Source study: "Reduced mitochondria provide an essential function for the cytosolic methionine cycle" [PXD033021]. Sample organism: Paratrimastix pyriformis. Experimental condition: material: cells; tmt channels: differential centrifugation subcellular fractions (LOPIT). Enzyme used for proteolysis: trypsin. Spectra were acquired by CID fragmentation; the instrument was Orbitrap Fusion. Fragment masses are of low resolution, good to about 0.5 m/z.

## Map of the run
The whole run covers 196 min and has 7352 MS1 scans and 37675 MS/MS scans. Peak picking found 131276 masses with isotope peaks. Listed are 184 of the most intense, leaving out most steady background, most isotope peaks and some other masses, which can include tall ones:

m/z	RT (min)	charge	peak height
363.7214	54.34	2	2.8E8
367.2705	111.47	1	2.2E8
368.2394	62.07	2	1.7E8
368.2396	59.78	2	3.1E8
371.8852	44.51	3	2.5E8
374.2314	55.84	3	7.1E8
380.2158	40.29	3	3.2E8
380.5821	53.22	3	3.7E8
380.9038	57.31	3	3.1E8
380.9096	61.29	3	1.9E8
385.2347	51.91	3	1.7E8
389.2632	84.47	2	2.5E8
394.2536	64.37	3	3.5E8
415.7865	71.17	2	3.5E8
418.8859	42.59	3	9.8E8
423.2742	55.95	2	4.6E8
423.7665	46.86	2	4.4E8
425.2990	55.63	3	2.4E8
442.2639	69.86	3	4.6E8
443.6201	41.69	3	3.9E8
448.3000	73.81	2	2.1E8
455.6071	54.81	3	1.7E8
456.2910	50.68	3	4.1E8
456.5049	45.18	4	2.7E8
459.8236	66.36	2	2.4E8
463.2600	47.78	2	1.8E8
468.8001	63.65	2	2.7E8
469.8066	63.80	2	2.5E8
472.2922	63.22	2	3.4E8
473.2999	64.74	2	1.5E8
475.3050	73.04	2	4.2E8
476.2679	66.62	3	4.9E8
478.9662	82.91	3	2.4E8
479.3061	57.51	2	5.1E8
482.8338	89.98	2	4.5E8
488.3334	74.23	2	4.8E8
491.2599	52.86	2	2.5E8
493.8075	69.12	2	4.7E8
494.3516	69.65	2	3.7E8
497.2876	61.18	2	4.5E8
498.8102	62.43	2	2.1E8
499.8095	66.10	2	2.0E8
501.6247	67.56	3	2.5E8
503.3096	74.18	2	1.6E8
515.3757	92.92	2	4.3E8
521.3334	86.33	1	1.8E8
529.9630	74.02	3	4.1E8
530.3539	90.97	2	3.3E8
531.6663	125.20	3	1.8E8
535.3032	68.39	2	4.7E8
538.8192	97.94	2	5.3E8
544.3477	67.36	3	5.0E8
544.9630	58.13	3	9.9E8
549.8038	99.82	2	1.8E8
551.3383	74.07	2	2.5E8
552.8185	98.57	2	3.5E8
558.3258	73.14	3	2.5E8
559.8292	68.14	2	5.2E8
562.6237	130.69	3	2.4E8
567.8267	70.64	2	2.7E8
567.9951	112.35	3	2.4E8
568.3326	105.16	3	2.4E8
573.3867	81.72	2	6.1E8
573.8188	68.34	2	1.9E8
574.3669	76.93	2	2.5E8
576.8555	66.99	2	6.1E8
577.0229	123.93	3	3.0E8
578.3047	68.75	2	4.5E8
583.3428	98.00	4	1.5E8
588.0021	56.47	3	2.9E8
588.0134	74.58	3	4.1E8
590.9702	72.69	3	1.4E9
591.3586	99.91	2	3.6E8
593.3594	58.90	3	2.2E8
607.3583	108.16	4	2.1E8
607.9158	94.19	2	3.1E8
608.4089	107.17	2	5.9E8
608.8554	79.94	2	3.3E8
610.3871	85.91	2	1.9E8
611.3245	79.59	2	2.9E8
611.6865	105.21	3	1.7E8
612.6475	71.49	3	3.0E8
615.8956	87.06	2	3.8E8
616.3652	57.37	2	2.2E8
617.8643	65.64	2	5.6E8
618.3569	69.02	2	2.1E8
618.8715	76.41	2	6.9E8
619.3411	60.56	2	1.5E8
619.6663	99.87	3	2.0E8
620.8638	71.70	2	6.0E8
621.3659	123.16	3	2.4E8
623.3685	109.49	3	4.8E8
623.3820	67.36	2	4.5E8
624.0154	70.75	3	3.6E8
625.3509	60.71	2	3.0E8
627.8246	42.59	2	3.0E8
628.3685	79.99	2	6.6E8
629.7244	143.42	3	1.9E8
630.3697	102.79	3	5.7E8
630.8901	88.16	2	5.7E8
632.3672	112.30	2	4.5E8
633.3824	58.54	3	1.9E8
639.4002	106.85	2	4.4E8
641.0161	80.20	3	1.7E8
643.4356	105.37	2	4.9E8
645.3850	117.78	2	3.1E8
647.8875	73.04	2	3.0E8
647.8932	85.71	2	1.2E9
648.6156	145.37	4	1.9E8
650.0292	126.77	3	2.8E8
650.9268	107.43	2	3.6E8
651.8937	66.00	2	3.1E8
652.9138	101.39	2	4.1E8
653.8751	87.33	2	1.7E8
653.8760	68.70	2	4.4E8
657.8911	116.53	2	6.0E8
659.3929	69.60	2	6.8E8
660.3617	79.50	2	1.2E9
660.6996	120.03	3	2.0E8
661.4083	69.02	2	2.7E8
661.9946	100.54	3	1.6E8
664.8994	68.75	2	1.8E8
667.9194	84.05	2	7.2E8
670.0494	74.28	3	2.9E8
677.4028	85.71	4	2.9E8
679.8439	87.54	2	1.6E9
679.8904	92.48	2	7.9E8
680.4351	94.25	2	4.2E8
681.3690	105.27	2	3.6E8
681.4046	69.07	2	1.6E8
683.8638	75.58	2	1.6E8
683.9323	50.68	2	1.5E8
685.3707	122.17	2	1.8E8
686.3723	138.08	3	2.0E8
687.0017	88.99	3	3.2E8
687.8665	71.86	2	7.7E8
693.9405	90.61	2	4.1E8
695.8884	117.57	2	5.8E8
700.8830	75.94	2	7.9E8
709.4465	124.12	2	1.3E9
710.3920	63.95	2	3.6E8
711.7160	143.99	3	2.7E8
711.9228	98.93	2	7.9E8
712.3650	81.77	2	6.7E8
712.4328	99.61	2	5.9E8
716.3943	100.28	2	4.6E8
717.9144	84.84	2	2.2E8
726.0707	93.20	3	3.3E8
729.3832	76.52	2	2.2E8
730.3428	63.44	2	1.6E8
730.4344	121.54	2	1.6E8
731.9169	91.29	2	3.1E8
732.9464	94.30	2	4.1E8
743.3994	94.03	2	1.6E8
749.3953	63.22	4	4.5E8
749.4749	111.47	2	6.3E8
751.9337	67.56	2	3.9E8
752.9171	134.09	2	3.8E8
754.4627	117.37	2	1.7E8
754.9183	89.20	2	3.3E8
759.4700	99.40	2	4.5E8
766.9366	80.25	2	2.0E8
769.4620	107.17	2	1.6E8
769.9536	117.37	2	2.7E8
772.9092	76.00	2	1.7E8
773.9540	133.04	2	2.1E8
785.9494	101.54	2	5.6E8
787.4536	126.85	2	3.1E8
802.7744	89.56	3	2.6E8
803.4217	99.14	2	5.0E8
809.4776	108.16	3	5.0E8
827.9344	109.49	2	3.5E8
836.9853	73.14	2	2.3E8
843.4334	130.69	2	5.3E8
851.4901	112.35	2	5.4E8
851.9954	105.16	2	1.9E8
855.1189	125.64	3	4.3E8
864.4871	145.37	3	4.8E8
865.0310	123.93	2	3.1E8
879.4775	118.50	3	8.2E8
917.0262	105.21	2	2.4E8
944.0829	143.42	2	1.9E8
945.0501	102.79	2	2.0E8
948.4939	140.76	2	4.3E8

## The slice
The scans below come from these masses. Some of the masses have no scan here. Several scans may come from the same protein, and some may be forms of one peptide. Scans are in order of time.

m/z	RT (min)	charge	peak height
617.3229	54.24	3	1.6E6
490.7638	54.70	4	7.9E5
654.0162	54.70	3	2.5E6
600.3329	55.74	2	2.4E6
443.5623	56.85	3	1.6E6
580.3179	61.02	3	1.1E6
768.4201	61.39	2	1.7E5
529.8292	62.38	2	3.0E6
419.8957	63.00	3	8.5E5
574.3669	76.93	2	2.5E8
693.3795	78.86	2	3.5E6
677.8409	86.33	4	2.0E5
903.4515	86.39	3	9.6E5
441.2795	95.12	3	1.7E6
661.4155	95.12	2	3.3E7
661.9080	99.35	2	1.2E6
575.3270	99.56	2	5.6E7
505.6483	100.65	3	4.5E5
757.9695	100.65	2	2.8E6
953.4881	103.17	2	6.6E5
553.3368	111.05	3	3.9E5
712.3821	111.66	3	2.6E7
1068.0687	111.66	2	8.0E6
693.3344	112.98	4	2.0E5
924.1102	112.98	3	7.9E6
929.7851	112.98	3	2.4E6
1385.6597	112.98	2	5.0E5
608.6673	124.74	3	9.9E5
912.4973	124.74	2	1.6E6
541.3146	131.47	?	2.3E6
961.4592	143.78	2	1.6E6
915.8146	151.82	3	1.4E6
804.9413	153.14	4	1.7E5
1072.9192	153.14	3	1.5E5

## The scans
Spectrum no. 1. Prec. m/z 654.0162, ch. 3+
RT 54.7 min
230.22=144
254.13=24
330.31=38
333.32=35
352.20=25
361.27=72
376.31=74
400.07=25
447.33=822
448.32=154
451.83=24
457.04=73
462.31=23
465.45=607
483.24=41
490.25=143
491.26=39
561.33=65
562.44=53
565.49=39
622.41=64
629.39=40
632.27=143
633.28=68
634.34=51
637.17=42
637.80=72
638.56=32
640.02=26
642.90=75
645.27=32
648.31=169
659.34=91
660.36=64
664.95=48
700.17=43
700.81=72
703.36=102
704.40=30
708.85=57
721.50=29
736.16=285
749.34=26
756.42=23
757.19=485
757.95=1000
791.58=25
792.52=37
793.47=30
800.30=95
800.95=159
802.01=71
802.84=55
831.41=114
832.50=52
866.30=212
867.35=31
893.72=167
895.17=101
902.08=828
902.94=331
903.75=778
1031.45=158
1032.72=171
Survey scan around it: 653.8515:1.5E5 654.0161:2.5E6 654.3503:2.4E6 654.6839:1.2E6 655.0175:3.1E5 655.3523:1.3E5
Possible identities:
* (tmt)-MEAAAQAENRPDAK(tmt) (99%)
Fragment assignments:
361.27,b1
376.31,y1
447.33,y2
448.32,y2 13C
451.83,b7^2
462.31,a2
465.45,y6^2
490.25,b2
491.26,b2 13C
561.33,b3
565.49,y8^2
629.39,y9^2
632.27,b4
633.28,b4 13C
648.31,precursor-18^3
659.34,y4
664.95,y10^2
703.36,b5
704.40,b5 13C
736.16,y12^2
757.19,b12^2
800.30,y13^2
831.41,b6
832.50,b6 13C
1031.45,b8

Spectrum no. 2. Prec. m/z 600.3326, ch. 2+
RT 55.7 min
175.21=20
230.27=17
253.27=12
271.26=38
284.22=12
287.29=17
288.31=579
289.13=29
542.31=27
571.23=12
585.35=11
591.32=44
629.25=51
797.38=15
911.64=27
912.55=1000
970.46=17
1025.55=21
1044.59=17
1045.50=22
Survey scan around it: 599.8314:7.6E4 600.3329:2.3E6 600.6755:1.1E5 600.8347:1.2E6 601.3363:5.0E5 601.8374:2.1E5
Possible identities:
* (tmt)-GPSASPADLR (99%)
Fragment assignments:
175.21,y1
271.26,y2-17
287.29,b1
288.31,y2
542.31,b4
591.32,precursor-18^2
629.25,b5
797.38,b7
912.55,b8
1025.55,b9

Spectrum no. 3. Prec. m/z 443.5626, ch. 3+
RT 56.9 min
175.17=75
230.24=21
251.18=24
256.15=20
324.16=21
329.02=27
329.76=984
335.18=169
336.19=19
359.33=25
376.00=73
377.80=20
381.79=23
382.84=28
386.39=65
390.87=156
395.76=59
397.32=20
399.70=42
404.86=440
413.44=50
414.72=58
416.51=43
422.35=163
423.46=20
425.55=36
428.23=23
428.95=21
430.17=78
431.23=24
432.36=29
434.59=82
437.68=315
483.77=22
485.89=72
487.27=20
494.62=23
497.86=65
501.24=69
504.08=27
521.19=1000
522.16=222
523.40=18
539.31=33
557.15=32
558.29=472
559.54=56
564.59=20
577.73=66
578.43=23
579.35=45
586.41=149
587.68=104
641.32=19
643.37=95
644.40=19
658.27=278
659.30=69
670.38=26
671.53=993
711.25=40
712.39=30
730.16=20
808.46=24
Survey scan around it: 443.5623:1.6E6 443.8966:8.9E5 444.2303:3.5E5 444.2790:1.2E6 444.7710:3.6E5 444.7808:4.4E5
Possible identities:
* (tmt)-EAAGLHWC(cam)R (99%)
Fragment assignments:
175.17,y1
329.76,y4^2
335.18,y2
359.33,b1
404.86,b6^2
414.72,y6^2
430.17,b2
431.23,b2 13C
437.68,precursor-18^3
485.89,y8^2
497.86,b7^2
501.24,b3
521.19,y3
522.16,y3 13C
558.29,b4
577.73,b8^2
643.37,a5
658.27,y4
659.30,y4 13C
671.53,b5
808.46,b6

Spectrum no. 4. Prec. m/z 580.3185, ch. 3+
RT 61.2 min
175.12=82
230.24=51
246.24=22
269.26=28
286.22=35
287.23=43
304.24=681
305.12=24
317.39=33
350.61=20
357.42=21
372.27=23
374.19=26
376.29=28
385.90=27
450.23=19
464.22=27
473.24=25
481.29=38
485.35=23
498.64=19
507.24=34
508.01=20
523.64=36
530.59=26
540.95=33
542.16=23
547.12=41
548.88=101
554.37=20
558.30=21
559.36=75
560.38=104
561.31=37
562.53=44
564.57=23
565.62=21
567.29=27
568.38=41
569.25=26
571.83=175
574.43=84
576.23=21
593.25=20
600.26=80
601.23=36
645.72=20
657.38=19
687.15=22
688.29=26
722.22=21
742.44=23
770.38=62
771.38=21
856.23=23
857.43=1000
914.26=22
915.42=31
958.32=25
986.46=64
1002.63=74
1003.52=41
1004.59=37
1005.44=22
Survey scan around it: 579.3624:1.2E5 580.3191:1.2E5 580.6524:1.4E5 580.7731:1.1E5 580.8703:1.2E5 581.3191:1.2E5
Possible identities:
* (tmt)-LAATLAAQGHSDQAR (90%)
Fragment assignments:
175.12,y1
246.24,y2
374.19,y3
574.43,precursor-18^3
576.23,y5

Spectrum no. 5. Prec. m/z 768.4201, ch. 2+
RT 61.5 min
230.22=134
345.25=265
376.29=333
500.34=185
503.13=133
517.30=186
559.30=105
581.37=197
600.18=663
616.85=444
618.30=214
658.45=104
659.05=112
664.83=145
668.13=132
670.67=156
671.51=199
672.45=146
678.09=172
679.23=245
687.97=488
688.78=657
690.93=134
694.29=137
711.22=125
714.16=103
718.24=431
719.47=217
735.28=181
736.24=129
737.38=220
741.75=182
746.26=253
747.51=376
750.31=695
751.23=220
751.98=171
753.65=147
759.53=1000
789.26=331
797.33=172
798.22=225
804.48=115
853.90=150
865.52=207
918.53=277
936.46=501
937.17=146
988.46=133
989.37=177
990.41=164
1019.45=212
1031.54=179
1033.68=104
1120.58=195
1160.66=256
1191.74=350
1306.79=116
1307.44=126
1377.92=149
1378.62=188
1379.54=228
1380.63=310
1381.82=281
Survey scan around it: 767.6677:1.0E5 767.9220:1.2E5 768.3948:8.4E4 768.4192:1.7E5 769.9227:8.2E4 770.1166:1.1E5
Possible identities:
* (tmt)-N(deam)ATTEGNLEK(tmt) (99%)
Fragment assignments:
345.25,b1
376.29,y1
500.34,b3-17
517.30,b3
618.30,b4 or y3
747.51,b5
759.53,precursor-18^2
789.26,y5
804.48,b6
918.53,y6 or b7
1019.45,y7
1031.54,b8
1120.58,y8
1160.66,b9
1191.74,y9

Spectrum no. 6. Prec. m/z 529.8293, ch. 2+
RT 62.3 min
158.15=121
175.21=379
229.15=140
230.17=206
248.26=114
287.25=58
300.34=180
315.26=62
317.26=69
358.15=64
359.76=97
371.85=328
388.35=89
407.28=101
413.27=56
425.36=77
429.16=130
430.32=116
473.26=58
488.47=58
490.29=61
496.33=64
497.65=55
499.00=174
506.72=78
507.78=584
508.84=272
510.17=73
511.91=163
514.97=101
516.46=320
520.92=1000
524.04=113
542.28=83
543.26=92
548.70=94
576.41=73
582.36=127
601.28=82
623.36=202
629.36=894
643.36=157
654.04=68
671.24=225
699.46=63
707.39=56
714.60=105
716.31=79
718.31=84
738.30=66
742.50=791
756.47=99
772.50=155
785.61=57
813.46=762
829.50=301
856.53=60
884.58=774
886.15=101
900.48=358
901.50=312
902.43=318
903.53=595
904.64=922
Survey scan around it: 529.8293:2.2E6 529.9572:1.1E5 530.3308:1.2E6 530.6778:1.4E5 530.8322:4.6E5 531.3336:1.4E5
Possible identities:
* (tmt)-GTQLLAAR (99%)
Fragment assignments:
158.15,y1-17
175.21,y1
229.15,y2-17
287.25,b1
317.26,y3
388.35,b2
413.27,y4-17
488.47,a3
516.46,b3
520.92,precursor-18^2
543.26,y5
629.36,b4
671.24,y6
742.50,b5
772.50,y7
785.61,a6
813.46,b6
856.53,a7
884.58,b7

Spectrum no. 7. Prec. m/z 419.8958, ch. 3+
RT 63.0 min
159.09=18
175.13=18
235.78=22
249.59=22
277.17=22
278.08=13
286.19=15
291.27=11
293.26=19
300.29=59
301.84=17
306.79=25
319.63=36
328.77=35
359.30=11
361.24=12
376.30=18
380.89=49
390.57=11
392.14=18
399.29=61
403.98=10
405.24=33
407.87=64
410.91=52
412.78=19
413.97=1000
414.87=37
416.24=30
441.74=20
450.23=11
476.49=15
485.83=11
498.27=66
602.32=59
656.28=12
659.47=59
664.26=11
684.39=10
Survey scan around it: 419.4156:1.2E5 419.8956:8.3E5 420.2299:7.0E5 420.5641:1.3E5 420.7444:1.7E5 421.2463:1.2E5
Possible identities:
* (tmt)-MHTGWGALR (95%)
Fragment assignments:
249.59,b2^2
300.29,b3^2
319.63,b4-18^2
328.77,b4^2
380.89,y7^2
413.97,precursor-18^3
416.24,y4
498.27,b2
602.32,y5
659.47,y6

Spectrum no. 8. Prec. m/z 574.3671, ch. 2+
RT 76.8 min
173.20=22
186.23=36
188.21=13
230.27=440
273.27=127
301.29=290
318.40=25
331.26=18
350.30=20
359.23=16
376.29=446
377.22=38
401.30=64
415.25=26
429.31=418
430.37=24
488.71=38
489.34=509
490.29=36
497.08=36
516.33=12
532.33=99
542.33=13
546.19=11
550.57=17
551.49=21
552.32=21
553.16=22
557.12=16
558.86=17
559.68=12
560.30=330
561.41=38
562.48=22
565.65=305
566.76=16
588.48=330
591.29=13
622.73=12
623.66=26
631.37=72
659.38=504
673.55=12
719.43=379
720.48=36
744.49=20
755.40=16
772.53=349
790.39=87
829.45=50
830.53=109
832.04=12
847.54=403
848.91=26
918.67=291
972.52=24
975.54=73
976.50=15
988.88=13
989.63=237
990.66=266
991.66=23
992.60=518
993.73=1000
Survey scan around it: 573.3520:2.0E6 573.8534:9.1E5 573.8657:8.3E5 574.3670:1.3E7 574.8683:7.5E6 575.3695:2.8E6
Possible identities: no peptide assigned

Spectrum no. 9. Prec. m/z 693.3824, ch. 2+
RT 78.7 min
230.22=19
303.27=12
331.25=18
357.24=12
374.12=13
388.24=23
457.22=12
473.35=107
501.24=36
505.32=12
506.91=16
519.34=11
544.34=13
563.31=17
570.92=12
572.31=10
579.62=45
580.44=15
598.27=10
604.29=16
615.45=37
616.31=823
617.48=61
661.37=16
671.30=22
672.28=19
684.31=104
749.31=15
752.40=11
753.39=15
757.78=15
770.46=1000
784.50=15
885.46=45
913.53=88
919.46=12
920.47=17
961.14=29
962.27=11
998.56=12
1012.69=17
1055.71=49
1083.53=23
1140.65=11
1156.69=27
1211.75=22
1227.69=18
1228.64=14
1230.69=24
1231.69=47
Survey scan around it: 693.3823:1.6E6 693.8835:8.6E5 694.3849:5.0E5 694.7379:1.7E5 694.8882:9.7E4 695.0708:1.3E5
Possible identities:
* (tmt)-TGLDPAEVAGAR (99%)
Fragment assignments:
388.24,b2
473.35,y5 or a3
501.24,b3
616.31,b4
617.48,b4 13C
684.31,precursor-18^2
770.46,y8
885.46,y9
913.53,b7
1083.53,b9
1211.75,b11

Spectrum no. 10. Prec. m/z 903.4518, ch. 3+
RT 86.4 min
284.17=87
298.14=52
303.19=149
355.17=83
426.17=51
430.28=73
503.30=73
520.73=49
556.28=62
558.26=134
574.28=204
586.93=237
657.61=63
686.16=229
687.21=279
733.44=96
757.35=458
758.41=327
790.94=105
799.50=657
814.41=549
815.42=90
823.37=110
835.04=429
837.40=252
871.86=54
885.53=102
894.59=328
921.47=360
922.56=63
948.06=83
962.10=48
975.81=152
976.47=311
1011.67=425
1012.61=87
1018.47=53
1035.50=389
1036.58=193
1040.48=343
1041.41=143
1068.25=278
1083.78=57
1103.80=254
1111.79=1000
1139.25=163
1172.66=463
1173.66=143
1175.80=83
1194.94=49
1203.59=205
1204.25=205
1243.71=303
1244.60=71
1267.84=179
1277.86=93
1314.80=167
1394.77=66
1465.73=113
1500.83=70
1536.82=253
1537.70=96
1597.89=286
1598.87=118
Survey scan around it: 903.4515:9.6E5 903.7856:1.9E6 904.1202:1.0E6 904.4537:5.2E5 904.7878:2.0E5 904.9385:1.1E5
Possible identities:
* (tmt)-EAQQAGPEAPWAAHNYALAAEQR (99%)
Fragment assignments:
303.19,y2
430.28,b2
503.30,y4
520.73,b8^2
558.26,b3
574.28,y5
586.93,y10^2
686.16,b4
687.21,y6
733.44,b12^2
757.35,b5
799.50,y14^2
814.41,b6
815.42,b6 13C
835.04,y15^2
837.40,b14^2
885.53,b15-18^2
894.59,b15^2
921.47,y8
922.56,y8 13C
948.06,y17^2
975.81,b16^2
1011.67,b17^2
1018.47,y9-17
1035.50,y9
1036.58,y9 13C
1040.48,b8
1041.41,b8 13C
1068.25,b18^2
1103.80,b19^2
1111.79,b9
1139.25,b20^2
1172.66,y10
1173.66,y10 13C
1175.80,y22^2
1203.59,b21^2
1243.71,y11
1244.60,y11 13C
1267.84,b22^2
1314.80,y12
1394.77,b11
1465.73,b12
1500.83,y13
1536.82,b13
1537.70,b13 13C
1597.89,y14
1598.87,y14 13C

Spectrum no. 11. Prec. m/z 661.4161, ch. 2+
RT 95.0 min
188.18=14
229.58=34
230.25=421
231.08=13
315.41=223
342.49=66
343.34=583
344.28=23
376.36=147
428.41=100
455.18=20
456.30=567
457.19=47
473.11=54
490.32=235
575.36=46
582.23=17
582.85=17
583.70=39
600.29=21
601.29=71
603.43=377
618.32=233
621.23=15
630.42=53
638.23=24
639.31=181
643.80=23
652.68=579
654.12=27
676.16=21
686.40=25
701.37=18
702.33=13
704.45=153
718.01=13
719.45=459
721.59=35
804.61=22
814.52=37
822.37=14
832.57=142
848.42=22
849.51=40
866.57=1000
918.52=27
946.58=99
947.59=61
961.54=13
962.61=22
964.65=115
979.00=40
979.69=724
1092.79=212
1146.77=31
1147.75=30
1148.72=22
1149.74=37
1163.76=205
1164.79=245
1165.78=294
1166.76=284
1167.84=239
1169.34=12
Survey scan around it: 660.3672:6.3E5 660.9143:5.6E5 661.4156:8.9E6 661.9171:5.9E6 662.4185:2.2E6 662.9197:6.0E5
Possible identities:
* (tmt)-LIFTQNK(tmt) (99%)
Fragment assignments:
315.41,a1
343.34,b1
376.36,y1
428.41,a2
456.30,b2
457.19,b2 13C
490.32,y2
575.36,a3
600.29,y3-18
601.29,y3-17
603.43,b3
618.32,y3
652.68,precursor-18^2
686.40,b4-18
704.45,b4
719.45,y4
804.61,a5
814.52,b5-18
832.57,b5
848.42,y5-18
849.51,y5-17
866.57,y5
918.52,a6
946.58,b6
947.59,b6 13C
962.61,y6-17
979.69,y6

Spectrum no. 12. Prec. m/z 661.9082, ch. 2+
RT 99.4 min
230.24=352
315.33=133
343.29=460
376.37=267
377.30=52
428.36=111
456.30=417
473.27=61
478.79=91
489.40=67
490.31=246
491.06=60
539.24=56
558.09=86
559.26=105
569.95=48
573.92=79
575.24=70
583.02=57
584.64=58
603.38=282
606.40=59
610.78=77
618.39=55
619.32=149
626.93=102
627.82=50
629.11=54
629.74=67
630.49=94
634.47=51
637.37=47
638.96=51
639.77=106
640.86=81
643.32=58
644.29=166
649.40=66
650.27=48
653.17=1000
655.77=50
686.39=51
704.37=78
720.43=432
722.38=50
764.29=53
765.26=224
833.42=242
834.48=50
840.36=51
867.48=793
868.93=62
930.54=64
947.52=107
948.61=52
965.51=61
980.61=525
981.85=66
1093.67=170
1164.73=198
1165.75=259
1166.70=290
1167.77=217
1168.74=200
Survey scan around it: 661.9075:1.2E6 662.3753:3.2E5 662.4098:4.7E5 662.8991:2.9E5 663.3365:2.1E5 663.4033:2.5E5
Against scan 11, the neutral mass is about 0.98 Da heavier. The peaks in common include that scan's b1, b2, b3, b4, y1 and y2.
Possible identities:
* (tmt)-LIFTQ(deam)NK(tmt) (98%)
Fragment assignments:
315.33,a1
343.29,b1
376.37,y1
377.30,y1 13C
428.36,a2
456.30,b2
473.27,y2-17
490.31,y2
603.38,b3
619.32,y3
653.17,precursor-18^2
686.39,b4-18
704.37,b4
720.43,y4
833.42,b5
834.48,b5 13C
867.48,y5
930.54,b6-17
947.52,b6
948.61,b6 13C
980.61,y6

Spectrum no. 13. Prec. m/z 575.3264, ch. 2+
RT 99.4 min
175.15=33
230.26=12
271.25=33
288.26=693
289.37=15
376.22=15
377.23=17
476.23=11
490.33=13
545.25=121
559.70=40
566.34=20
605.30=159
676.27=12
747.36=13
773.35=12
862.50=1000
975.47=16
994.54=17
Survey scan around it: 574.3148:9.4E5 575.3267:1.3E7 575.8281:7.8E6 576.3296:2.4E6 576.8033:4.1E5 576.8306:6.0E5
Possible identities:
* (tmt)-FLDAADIR (99%)
Fragment assignments:
175.15,y1
271.25,y2-17
288.26,y2
377.23,b1
545.25,y5
566.34,precursor-18^2
605.30,b3
747.36,b5
862.50,b6
975.47,b7

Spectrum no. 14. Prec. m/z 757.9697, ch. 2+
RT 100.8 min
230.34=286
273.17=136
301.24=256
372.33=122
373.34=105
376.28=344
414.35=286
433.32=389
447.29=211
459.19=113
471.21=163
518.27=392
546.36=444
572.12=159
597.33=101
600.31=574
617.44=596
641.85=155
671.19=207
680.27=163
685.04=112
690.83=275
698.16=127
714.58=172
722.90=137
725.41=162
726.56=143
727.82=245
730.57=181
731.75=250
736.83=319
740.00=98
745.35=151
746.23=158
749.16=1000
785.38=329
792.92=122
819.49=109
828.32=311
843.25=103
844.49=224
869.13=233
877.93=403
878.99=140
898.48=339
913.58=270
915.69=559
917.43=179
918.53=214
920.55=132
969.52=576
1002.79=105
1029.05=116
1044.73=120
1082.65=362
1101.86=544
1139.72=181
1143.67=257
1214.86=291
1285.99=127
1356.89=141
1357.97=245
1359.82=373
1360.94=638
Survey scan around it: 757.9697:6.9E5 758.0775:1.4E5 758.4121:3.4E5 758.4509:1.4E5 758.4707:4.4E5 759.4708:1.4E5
Possible identities:
* (tmt)-ALGEANLALGK(tmt) (99%)
Fragment assignments:
273.17,a1
301.24,b1
376.28,y1
414.35,b2
433.32,y2
471.21,b3
546.36,y3
600.31,b4
617.44,y4
730.57,y5
749.16,precursor-18^2
785.38,b6
844.49,y6
898.48,b7
915.69,y7
969.52,b8
1044.73,y8
1082.65,b9
1101.86,y9
1139.72,b10
1214.86,y10

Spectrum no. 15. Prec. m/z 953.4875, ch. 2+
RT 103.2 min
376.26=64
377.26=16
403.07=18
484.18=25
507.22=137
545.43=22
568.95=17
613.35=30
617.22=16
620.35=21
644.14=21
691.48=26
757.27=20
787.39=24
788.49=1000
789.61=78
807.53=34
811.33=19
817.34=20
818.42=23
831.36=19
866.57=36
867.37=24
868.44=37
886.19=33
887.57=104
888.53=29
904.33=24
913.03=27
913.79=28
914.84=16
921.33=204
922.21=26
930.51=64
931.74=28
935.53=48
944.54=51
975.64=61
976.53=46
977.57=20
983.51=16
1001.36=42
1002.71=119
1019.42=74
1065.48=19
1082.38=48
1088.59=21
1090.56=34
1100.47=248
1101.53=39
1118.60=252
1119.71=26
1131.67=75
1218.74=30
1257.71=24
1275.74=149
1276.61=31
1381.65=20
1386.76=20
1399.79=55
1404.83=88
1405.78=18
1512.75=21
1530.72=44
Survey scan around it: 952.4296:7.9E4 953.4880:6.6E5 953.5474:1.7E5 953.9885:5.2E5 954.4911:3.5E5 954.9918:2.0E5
Possible identities:
* TSVDVEGSEDVPALMK(tmt) (99%)
Fragment assignments:
376.26,y1
377.26,y1 13C
484.18,b5-18
507.22,y2
613.35,b6-18
620.35,y3
691.48,y4
757.27,b8-18
788.49,y5
789.61,y5 13C
887.57,y6
888.53,y6 13C
904.33,b9
944.54,precursor-18^2
1001.36,b10-18
1002.71,y7
1019.42,b10
1090.56,a11
1100.47,b11-18
1101.53,b11-18 13C
1118.60,b11
1119.71,b11 13C
1131.67,y8
1218.74,y9
1257.71,y10-18
1275.74,y10
1276.61,y10 13C
1381.65,b14-18
1386.76,y11-18
1399.79,b14
1404.83,y11
1405.78,y11 13C
1512.75,b15-18
1530.72,b15

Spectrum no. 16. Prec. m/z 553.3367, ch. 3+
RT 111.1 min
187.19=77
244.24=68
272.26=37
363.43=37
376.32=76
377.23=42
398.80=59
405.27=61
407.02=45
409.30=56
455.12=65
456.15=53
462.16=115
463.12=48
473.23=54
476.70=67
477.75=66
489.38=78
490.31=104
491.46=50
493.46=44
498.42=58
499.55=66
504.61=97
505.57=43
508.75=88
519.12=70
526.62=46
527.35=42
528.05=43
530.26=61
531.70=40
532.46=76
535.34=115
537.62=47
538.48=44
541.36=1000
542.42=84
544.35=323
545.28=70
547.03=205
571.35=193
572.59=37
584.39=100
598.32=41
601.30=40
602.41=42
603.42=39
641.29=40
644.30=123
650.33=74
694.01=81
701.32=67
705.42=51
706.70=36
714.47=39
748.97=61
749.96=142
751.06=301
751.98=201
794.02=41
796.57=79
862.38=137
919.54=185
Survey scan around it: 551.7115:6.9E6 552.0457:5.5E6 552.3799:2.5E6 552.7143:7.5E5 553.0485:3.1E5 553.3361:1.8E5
Possible identities:
* (tmt)-DLLPQLVQLHPR (80%)
Fragment assignments:
272.26,y2
409.30,y3
504.61,b7^2
544.35,y9^2
571.35,b3
694.01,b10^2
796.57,b5
862.38,y7

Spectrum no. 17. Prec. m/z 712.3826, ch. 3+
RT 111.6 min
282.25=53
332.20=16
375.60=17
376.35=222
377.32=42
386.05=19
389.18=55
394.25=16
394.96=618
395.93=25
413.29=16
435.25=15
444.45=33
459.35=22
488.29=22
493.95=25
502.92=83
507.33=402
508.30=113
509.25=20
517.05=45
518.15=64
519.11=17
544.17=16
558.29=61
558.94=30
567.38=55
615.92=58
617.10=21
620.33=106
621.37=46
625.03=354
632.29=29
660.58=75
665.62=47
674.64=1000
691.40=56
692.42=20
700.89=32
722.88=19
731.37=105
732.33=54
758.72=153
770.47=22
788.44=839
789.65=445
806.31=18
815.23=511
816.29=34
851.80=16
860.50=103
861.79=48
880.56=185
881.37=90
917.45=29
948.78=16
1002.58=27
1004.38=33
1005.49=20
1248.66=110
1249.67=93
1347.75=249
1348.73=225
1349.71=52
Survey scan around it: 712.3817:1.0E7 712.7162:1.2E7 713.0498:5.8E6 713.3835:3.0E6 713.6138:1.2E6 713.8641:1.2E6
Relative to scan 15, the neutral mass is about 229.17 Da heavier. The peaks in common include scan 15's y1, y2, y3, y4, y5 and y7. Moved by the same mass: that scan's b10 to 1248.66, b11 to 1347.75.
Possible identities:
* (tmt)-TSVDVEGSEDVPALMK(tmt) (99%)
Fragment assignments:
376.35,y1
377.32,y1 13C
394.96,y5^2
444.45,y6^2
493.95,b8-18^2
502.92,b8^2
507.33,y2
508.30,y2 13C
567.38,b9^2
615.92,b10-18^2
620.33,y3
621.37,y3 13C
625.03,b10^2
632.29,b4
674.64,b11^2
691.40,y4
692.42,y4 13C
731.37,b5
732.33,b5 13C
758.72,b13^2
770.47,y5-18
788.44,y5
815.23,b14^2
860.50,b6
880.56,b15^2
917.45,b7
1002.58,y7
1004.38,b8
1005.49,b8 13C
1248.66,b10
1249.67,b10 13C
1347.75,b11
1348.73,b11 13C

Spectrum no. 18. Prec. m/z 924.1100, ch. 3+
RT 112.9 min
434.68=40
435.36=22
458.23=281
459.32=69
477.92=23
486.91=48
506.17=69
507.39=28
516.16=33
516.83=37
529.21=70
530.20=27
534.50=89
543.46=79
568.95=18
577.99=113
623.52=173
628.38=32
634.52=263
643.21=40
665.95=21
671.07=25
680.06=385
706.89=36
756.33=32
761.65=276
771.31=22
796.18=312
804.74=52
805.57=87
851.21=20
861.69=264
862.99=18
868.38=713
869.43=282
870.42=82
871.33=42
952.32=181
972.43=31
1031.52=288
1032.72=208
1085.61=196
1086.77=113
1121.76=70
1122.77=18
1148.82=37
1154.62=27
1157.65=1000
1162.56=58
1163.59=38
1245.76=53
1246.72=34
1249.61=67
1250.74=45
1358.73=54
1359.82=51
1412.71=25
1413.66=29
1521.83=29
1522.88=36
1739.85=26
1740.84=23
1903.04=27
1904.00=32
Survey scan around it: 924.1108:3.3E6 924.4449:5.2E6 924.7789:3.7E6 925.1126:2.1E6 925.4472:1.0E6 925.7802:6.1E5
Possible identities:
* (tmt)-VNNAQDTIC(cam)IYSMYPQNAPADR (99%)
Fragment assignments:
434.68,y8^2
458.23,y4
459.32,y4 13C
529.21,y5
530.20,y5 13C
623.52,b9^2
628.38,b4
643.21,y6
680.06,b10^2
706.89,y12^2
756.33,b5
761.65,b11^2
771.31,y7
796.18,b12-18^2
861.69,b13-18^2
868.38,y8
869.43,y8 13C
952.32,b14^2
972.43,b7
1031.52,y9
1085.61,b8
1086.77,b8 13C
1121.76,b17^2
1162.56,y10
1163.59,y10 13C
1245.76,b9
1246.72,b9 13C
1249.61,y11
1250.74,y11 13C
1358.73,b10
1359.82,b10 13C
1412.71,y12
1521.83,b11
1739.85,b13
1740.84,b13 13C
1903.04,b14
1904.00,b14 13C

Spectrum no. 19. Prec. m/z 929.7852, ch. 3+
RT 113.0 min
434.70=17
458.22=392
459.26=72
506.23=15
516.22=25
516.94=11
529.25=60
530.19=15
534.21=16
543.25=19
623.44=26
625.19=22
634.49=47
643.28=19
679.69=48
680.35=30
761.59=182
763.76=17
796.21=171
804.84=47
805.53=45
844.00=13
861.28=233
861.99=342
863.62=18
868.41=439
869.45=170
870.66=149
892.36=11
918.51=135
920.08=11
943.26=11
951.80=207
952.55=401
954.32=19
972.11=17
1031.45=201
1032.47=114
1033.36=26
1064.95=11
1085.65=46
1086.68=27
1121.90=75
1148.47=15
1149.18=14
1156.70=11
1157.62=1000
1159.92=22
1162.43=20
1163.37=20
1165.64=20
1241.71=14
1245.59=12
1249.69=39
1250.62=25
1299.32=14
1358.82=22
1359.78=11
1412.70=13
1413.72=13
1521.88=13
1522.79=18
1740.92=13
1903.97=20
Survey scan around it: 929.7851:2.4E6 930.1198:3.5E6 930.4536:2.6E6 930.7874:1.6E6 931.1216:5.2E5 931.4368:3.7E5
Possible identities:
* (tmt)-VNNAQDTIC(cam)IYSM(ox)YPQNAPADR as its M+1 isotope (80%)
* (tmt)-VNNAQDTIC(cam)IYSM(ox)YPQ(deam)NAPADR (5%)
A deamidated peptide is hard to tell from a heavier isotope of the unmodified one.
Fragment assignments (top candidate):
458.22,y4
459.26,y4 13C
516.22,y9^2
529.25,y5
530.19,y5 13C
623.44,b9^2
761.59,b11^2
796.21,b12-18^2
804.84,b12^2
868.41,y8
869.45,y8 13C
1031.45,y9
1032.47,y9 13C
1085.65,b8
1086.68,b8 13C
1245.59,b9
1358.82,b10
1359.78,b10 13C

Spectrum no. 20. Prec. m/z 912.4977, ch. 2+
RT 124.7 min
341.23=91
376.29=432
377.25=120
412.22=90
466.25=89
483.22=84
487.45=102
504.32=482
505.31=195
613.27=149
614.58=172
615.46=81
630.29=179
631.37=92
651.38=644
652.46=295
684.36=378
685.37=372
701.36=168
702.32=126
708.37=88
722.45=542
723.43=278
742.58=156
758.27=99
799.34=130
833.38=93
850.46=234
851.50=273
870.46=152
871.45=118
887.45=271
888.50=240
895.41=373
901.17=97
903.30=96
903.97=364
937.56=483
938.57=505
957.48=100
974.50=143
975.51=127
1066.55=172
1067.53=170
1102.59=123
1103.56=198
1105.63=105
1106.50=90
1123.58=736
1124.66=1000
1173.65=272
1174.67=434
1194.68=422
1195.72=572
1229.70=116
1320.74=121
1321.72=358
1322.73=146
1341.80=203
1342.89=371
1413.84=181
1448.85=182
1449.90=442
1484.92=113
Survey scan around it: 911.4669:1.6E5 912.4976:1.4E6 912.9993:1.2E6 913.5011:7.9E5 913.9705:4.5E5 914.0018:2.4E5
Possible identities:
* NLLAAFAGESQAFQK(tmt) (99%)
Fragment assignments:
341.23,b3
376.29,y1
377.25,y1 13C
412.22,b4
466.25,b5-17
483.22,b5
504.32,y2
505.31,y2 13C
613.27,b6-17
630.29,b6
631.37,b6 13C
651.38,y3
652.46,y3 13C
684.36,b7-17
701.36,b7
722.45,y4
723.43,y4 13C
742.58,y12^2
758.27,b8
833.38,y5-17
850.46,y5
870.46,b9-17
887.45,b9
903.97,precursor-18^2
937.56,y6
957.48,b10-17
974.50,b10
1066.55,y7
1102.59,b11
1105.63,y8-18
1106.50,y8-18 13C
1123.58,y8
1173.65,b12
1194.68,y9
1320.74,b13
1341.80,y10
1448.85,b14

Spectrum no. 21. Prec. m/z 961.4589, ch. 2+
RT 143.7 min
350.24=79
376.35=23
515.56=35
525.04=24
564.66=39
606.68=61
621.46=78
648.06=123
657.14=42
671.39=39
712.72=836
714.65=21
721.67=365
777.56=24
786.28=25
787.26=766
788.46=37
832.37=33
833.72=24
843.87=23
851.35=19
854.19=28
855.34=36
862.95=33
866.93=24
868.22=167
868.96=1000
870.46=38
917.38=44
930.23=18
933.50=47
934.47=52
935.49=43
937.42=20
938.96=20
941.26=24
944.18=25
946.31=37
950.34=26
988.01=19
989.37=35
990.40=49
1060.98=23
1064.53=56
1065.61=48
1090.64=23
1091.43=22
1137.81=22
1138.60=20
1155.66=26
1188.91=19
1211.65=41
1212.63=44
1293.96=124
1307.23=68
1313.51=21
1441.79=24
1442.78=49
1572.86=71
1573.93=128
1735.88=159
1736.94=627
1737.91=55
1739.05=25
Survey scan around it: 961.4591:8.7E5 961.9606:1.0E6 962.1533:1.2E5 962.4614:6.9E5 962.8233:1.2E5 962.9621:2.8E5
Possible identities:
* (tmt)-ALAGETYEFTEMYPA (90%)
Fragment assignments:
350.24,y3
671.39,b5
1064.53,b8
1065.61,b8 13C
1211.65,b9
1441.79,b11
1572.86,b12
1735.88,b13

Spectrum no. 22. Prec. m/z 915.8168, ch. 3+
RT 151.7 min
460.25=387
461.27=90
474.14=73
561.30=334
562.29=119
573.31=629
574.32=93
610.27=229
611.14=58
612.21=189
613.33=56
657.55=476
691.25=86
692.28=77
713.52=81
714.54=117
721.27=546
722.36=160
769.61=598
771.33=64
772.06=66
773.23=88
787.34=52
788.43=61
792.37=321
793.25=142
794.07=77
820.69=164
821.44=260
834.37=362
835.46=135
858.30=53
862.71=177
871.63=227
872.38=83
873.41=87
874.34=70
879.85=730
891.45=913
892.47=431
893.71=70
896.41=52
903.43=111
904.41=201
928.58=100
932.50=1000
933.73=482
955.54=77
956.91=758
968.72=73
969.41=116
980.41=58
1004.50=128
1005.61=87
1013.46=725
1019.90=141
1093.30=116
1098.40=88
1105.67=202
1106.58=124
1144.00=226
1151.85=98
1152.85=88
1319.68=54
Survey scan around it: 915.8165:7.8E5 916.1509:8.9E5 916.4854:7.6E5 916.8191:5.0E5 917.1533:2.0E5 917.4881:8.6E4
Possible identities:
* (tmt)-DEVPVYPGQVLDVTIGLC(cam)TPTSR (99%)
Fragment assignments:
460.25,y4
461.27,y4 13C
474.14,b2
561.30,y5
562.29,y5 13C
573.31,b3
574.32,b3 13C
657.55,b10^2
721.27,y6
722.36,y6 13C
771.33,b12^2
834.37,y7
835.46,y7 13C
862.71,b14-18^2
871.63,b14^2
873.41,y8-18
891.45,y8
892.47,y8 13C
932.50,b6
956.91,b16^2
1004.50,y9
1005.61,y9 13C
1013.46,b17^2
1093.30,b18^2
1105.67,y10
1106.58,y10 13C
1144.00,b19^2
1319.68,y12

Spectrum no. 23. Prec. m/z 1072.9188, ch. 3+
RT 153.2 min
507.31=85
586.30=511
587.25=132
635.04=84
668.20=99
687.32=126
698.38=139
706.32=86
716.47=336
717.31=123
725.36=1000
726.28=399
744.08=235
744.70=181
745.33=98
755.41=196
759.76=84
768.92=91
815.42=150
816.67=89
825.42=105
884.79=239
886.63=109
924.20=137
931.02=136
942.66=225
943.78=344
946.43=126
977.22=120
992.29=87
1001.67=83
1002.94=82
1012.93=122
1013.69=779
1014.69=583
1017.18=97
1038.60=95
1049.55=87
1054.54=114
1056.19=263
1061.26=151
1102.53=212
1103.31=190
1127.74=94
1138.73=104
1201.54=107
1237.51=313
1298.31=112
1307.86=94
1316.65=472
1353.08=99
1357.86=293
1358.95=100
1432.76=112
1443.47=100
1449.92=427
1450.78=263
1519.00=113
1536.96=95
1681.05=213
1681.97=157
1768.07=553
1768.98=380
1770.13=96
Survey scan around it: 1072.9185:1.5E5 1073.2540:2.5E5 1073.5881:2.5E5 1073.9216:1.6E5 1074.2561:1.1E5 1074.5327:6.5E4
Possible identities:
* (tmt)-LLQGGPFAPSC(cam)PLLSPPGAALGAAGTPGVASR (99%)
Fragment assignments:
586.30,y6
587.25,y6 13C
687.32,y7
698.38,b5
716.47,y17-18^2
725.36,y17^2
744.70,y8
768.92,y18^2
815.42,y9
825.42,y19^2
886.63,y10
924.20,b16-18^2
942.66,b7
943.78,y11
1013.69,b8
1014.69,b8 13C
1038.60,y12-18
1054.54,y23^2
1102.53,y24^2
1127.74,y13
1237.51,b24^2
1316.65,b26^2
1357.86,b11
1358.95,b11 13C
1449.92,y17
1450.78,y17 13C
1536.96,y18
1681.05,b14
1681.97,b14 13C
1768.07,b15
1768.98,b15 13C

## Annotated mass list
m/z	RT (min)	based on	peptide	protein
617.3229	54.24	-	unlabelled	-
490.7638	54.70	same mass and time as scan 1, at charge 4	(tmt)-MEAAAQAENRPDAK(tmt)	Rubrerythrin family protein (A0ABQ8U6J6)
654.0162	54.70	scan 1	(tmt)-MEAAAQAENRPDAK(tmt)	Rubrerythrin family protein (A0ABQ8U6J6)
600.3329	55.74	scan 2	(tmt)-GPSASPADLR	3'-5' exonuclease domain-containing protein (A0ABQ8UNW7)
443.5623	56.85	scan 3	(tmt)-EAAGLHWC(cam)R	3'-5' exonuclease domain-containing protein (A0ABQ8UNW7)
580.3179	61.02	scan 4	(tmt)-LAATLAAQGHSDQAR	3'-5' exonuclease domain-containing protein (A0ABQ8UNW7)
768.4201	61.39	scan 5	(tmt)-N(deam)ATTEGNLEK(tmt)	Rubrerythrin family protein (A0ABQ8U6J6)
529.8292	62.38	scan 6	(tmt)-GTQLLAAR	3'-5' exonuclease domain-containing protein (A0ABQ8UNW7)
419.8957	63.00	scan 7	(tmt)-MHTGWGALR	3'-5' exonuclease domain-containing protein (A0ABQ8UNW7)
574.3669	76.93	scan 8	unlabelled	-
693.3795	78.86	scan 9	(tmt)-TGLDPAEVAGAR	3'-5' exonuclease domain-containing protein (A0ABQ8UNW7)
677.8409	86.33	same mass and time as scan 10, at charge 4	(tmt)-EAQQAGPEAPWAAHNYALAAEQR	3'-5' exonuclease domain-containing protein (A0ABQ8UNW7)
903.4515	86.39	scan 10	(tmt)-EAQQAGPEAPWAAHNYALAAEQR	3'-5' exonuclease domain-containing protein (A0ABQ8UNW7)
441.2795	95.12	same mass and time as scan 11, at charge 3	(tmt)-LIFTQNK(tmt)	Rubrerythrin family protein (A0ABQ8U6J6)
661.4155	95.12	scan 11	(tmt)-LIFTQNK(tmt)	Rubrerythrin family protein (A0ABQ8U6J6)
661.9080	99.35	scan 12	(tmt)-LIFTQ(deam)NK(tmt)	Rubrerythrin family protein (A0ABQ8U6J6)
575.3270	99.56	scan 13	(tmt)-FLDAADIR	YbjN domain-containing protein (A0ABQ8UUJ3)
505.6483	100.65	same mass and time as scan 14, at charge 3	(tmt)-ALGEANLALGK(tmt)	3'-5' exonuclease domain-containing protein (A0ABQ8UNW7)
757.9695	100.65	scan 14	(tmt)-ALGEANLALGK(tmt)	3'-5' exonuclease domain-containing protein (A0ABQ8UNW7)
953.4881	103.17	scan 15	TSVDVEGSEDVPALMK(tmt)	YbjN domain-containing protein (A0ABQ8UUJ3)
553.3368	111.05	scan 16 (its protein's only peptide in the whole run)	(tmt)-DLLPQLVQLHPR (uncertain)	Dynactin subunit 4 (A0ABQ8UG48), if the peptide is right (rests on one peptide)
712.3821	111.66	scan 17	(tmt)-TSVDVEGSEDVPALMK(tmt)	YbjN domain-containing protein (A0ABQ8UUJ3)
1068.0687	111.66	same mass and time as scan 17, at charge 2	(tmt)-TSVDVEGSEDVPALMK(tmt)	YbjN domain-containing protein (A0ABQ8UUJ3)
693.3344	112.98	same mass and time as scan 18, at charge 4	(tmt)-VNNAQDTIC(cam)IYSMYPQNAPADR	YbjN domain-containing protein (A0ABQ8UUJ3)
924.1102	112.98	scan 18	(tmt)-VNNAQDTIC(cam)IYSMYPQNAPADR	YbjN domain-containing protein (A0ABQ8UUJ3)
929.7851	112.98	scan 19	(tmt)-VNNAQDTIC(cam)IYSM(ox)YPQNAPADR as its M+1 isotope (uncertain)	YbjN domain-containing protein (A0ABQ8UUJ3)
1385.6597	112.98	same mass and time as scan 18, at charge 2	(tmt)-VNNAQDTIC(cam)IYSMYPQNAPADR	YbjN domain-containing protein (A0ABQ8UUJ3)
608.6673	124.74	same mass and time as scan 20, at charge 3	NLLAAFAGESQAFQK(tmt)	Rubrerythrin family protein (A0ABQ8U6J6)
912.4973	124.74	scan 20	NLLAAFAGESQAFQK(tmt)	Rubrerythrin family protein (A0ABQ8U6J6)
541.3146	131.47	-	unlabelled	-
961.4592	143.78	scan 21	(tmt)-ALAGETYEFTEMYPA	Rubrerythrin family protein (A0ABQ8U6J6)
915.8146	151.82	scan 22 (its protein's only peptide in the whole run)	(tmt)-DEVPVYPGQVLDVTIGLC(cam)TPTSR	Uncharacterized protein (A0ABQ8UR17) (rests on one peptide)
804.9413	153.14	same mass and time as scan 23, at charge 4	(tmt)-LLQGGPFAPSC(cam)PLLSPPGAALGAAGTPGVASR	3'-5' exonuclease domain-containing protein (A0ABQ8UNW7)
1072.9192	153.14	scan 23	(tmt)-LLQGGPFAPSC(cam)PLLSPPGAALGAAGTPGVASR	3'-5' exonuclease domain-containing protein (A0ABQ8UNW7)

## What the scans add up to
- Scans 1, 5, 11, 12, 20 and 21: 5 peptides of Rubrerythrin family protein (PAPYR_10151, A0ABQ8U6J6). These scans cover residues 8-22 and 63-108 of its 170 residues.
- Scans 2, 3, 4, 6, 7, 9, 10, 14 and 23: 9 peptides of 3'-5' exonuclease domain-containing protein (PAPYR_2681, A0ABQ8UNW7). These scans cover residues 263-272, 310-330, 493-500, 606-616, 657-688, 1297-1319, 2240-2248 and 2491-2505 of its 2541 residues.
- Scans 13, 15, 17, 18 and 19: 3 peptides of YbjN domain-containing protein (PAPYR_1983, A0ABQ8UUJ3). These scans cover residues 17-24, 49-70 and 103-118 of its 170 residues.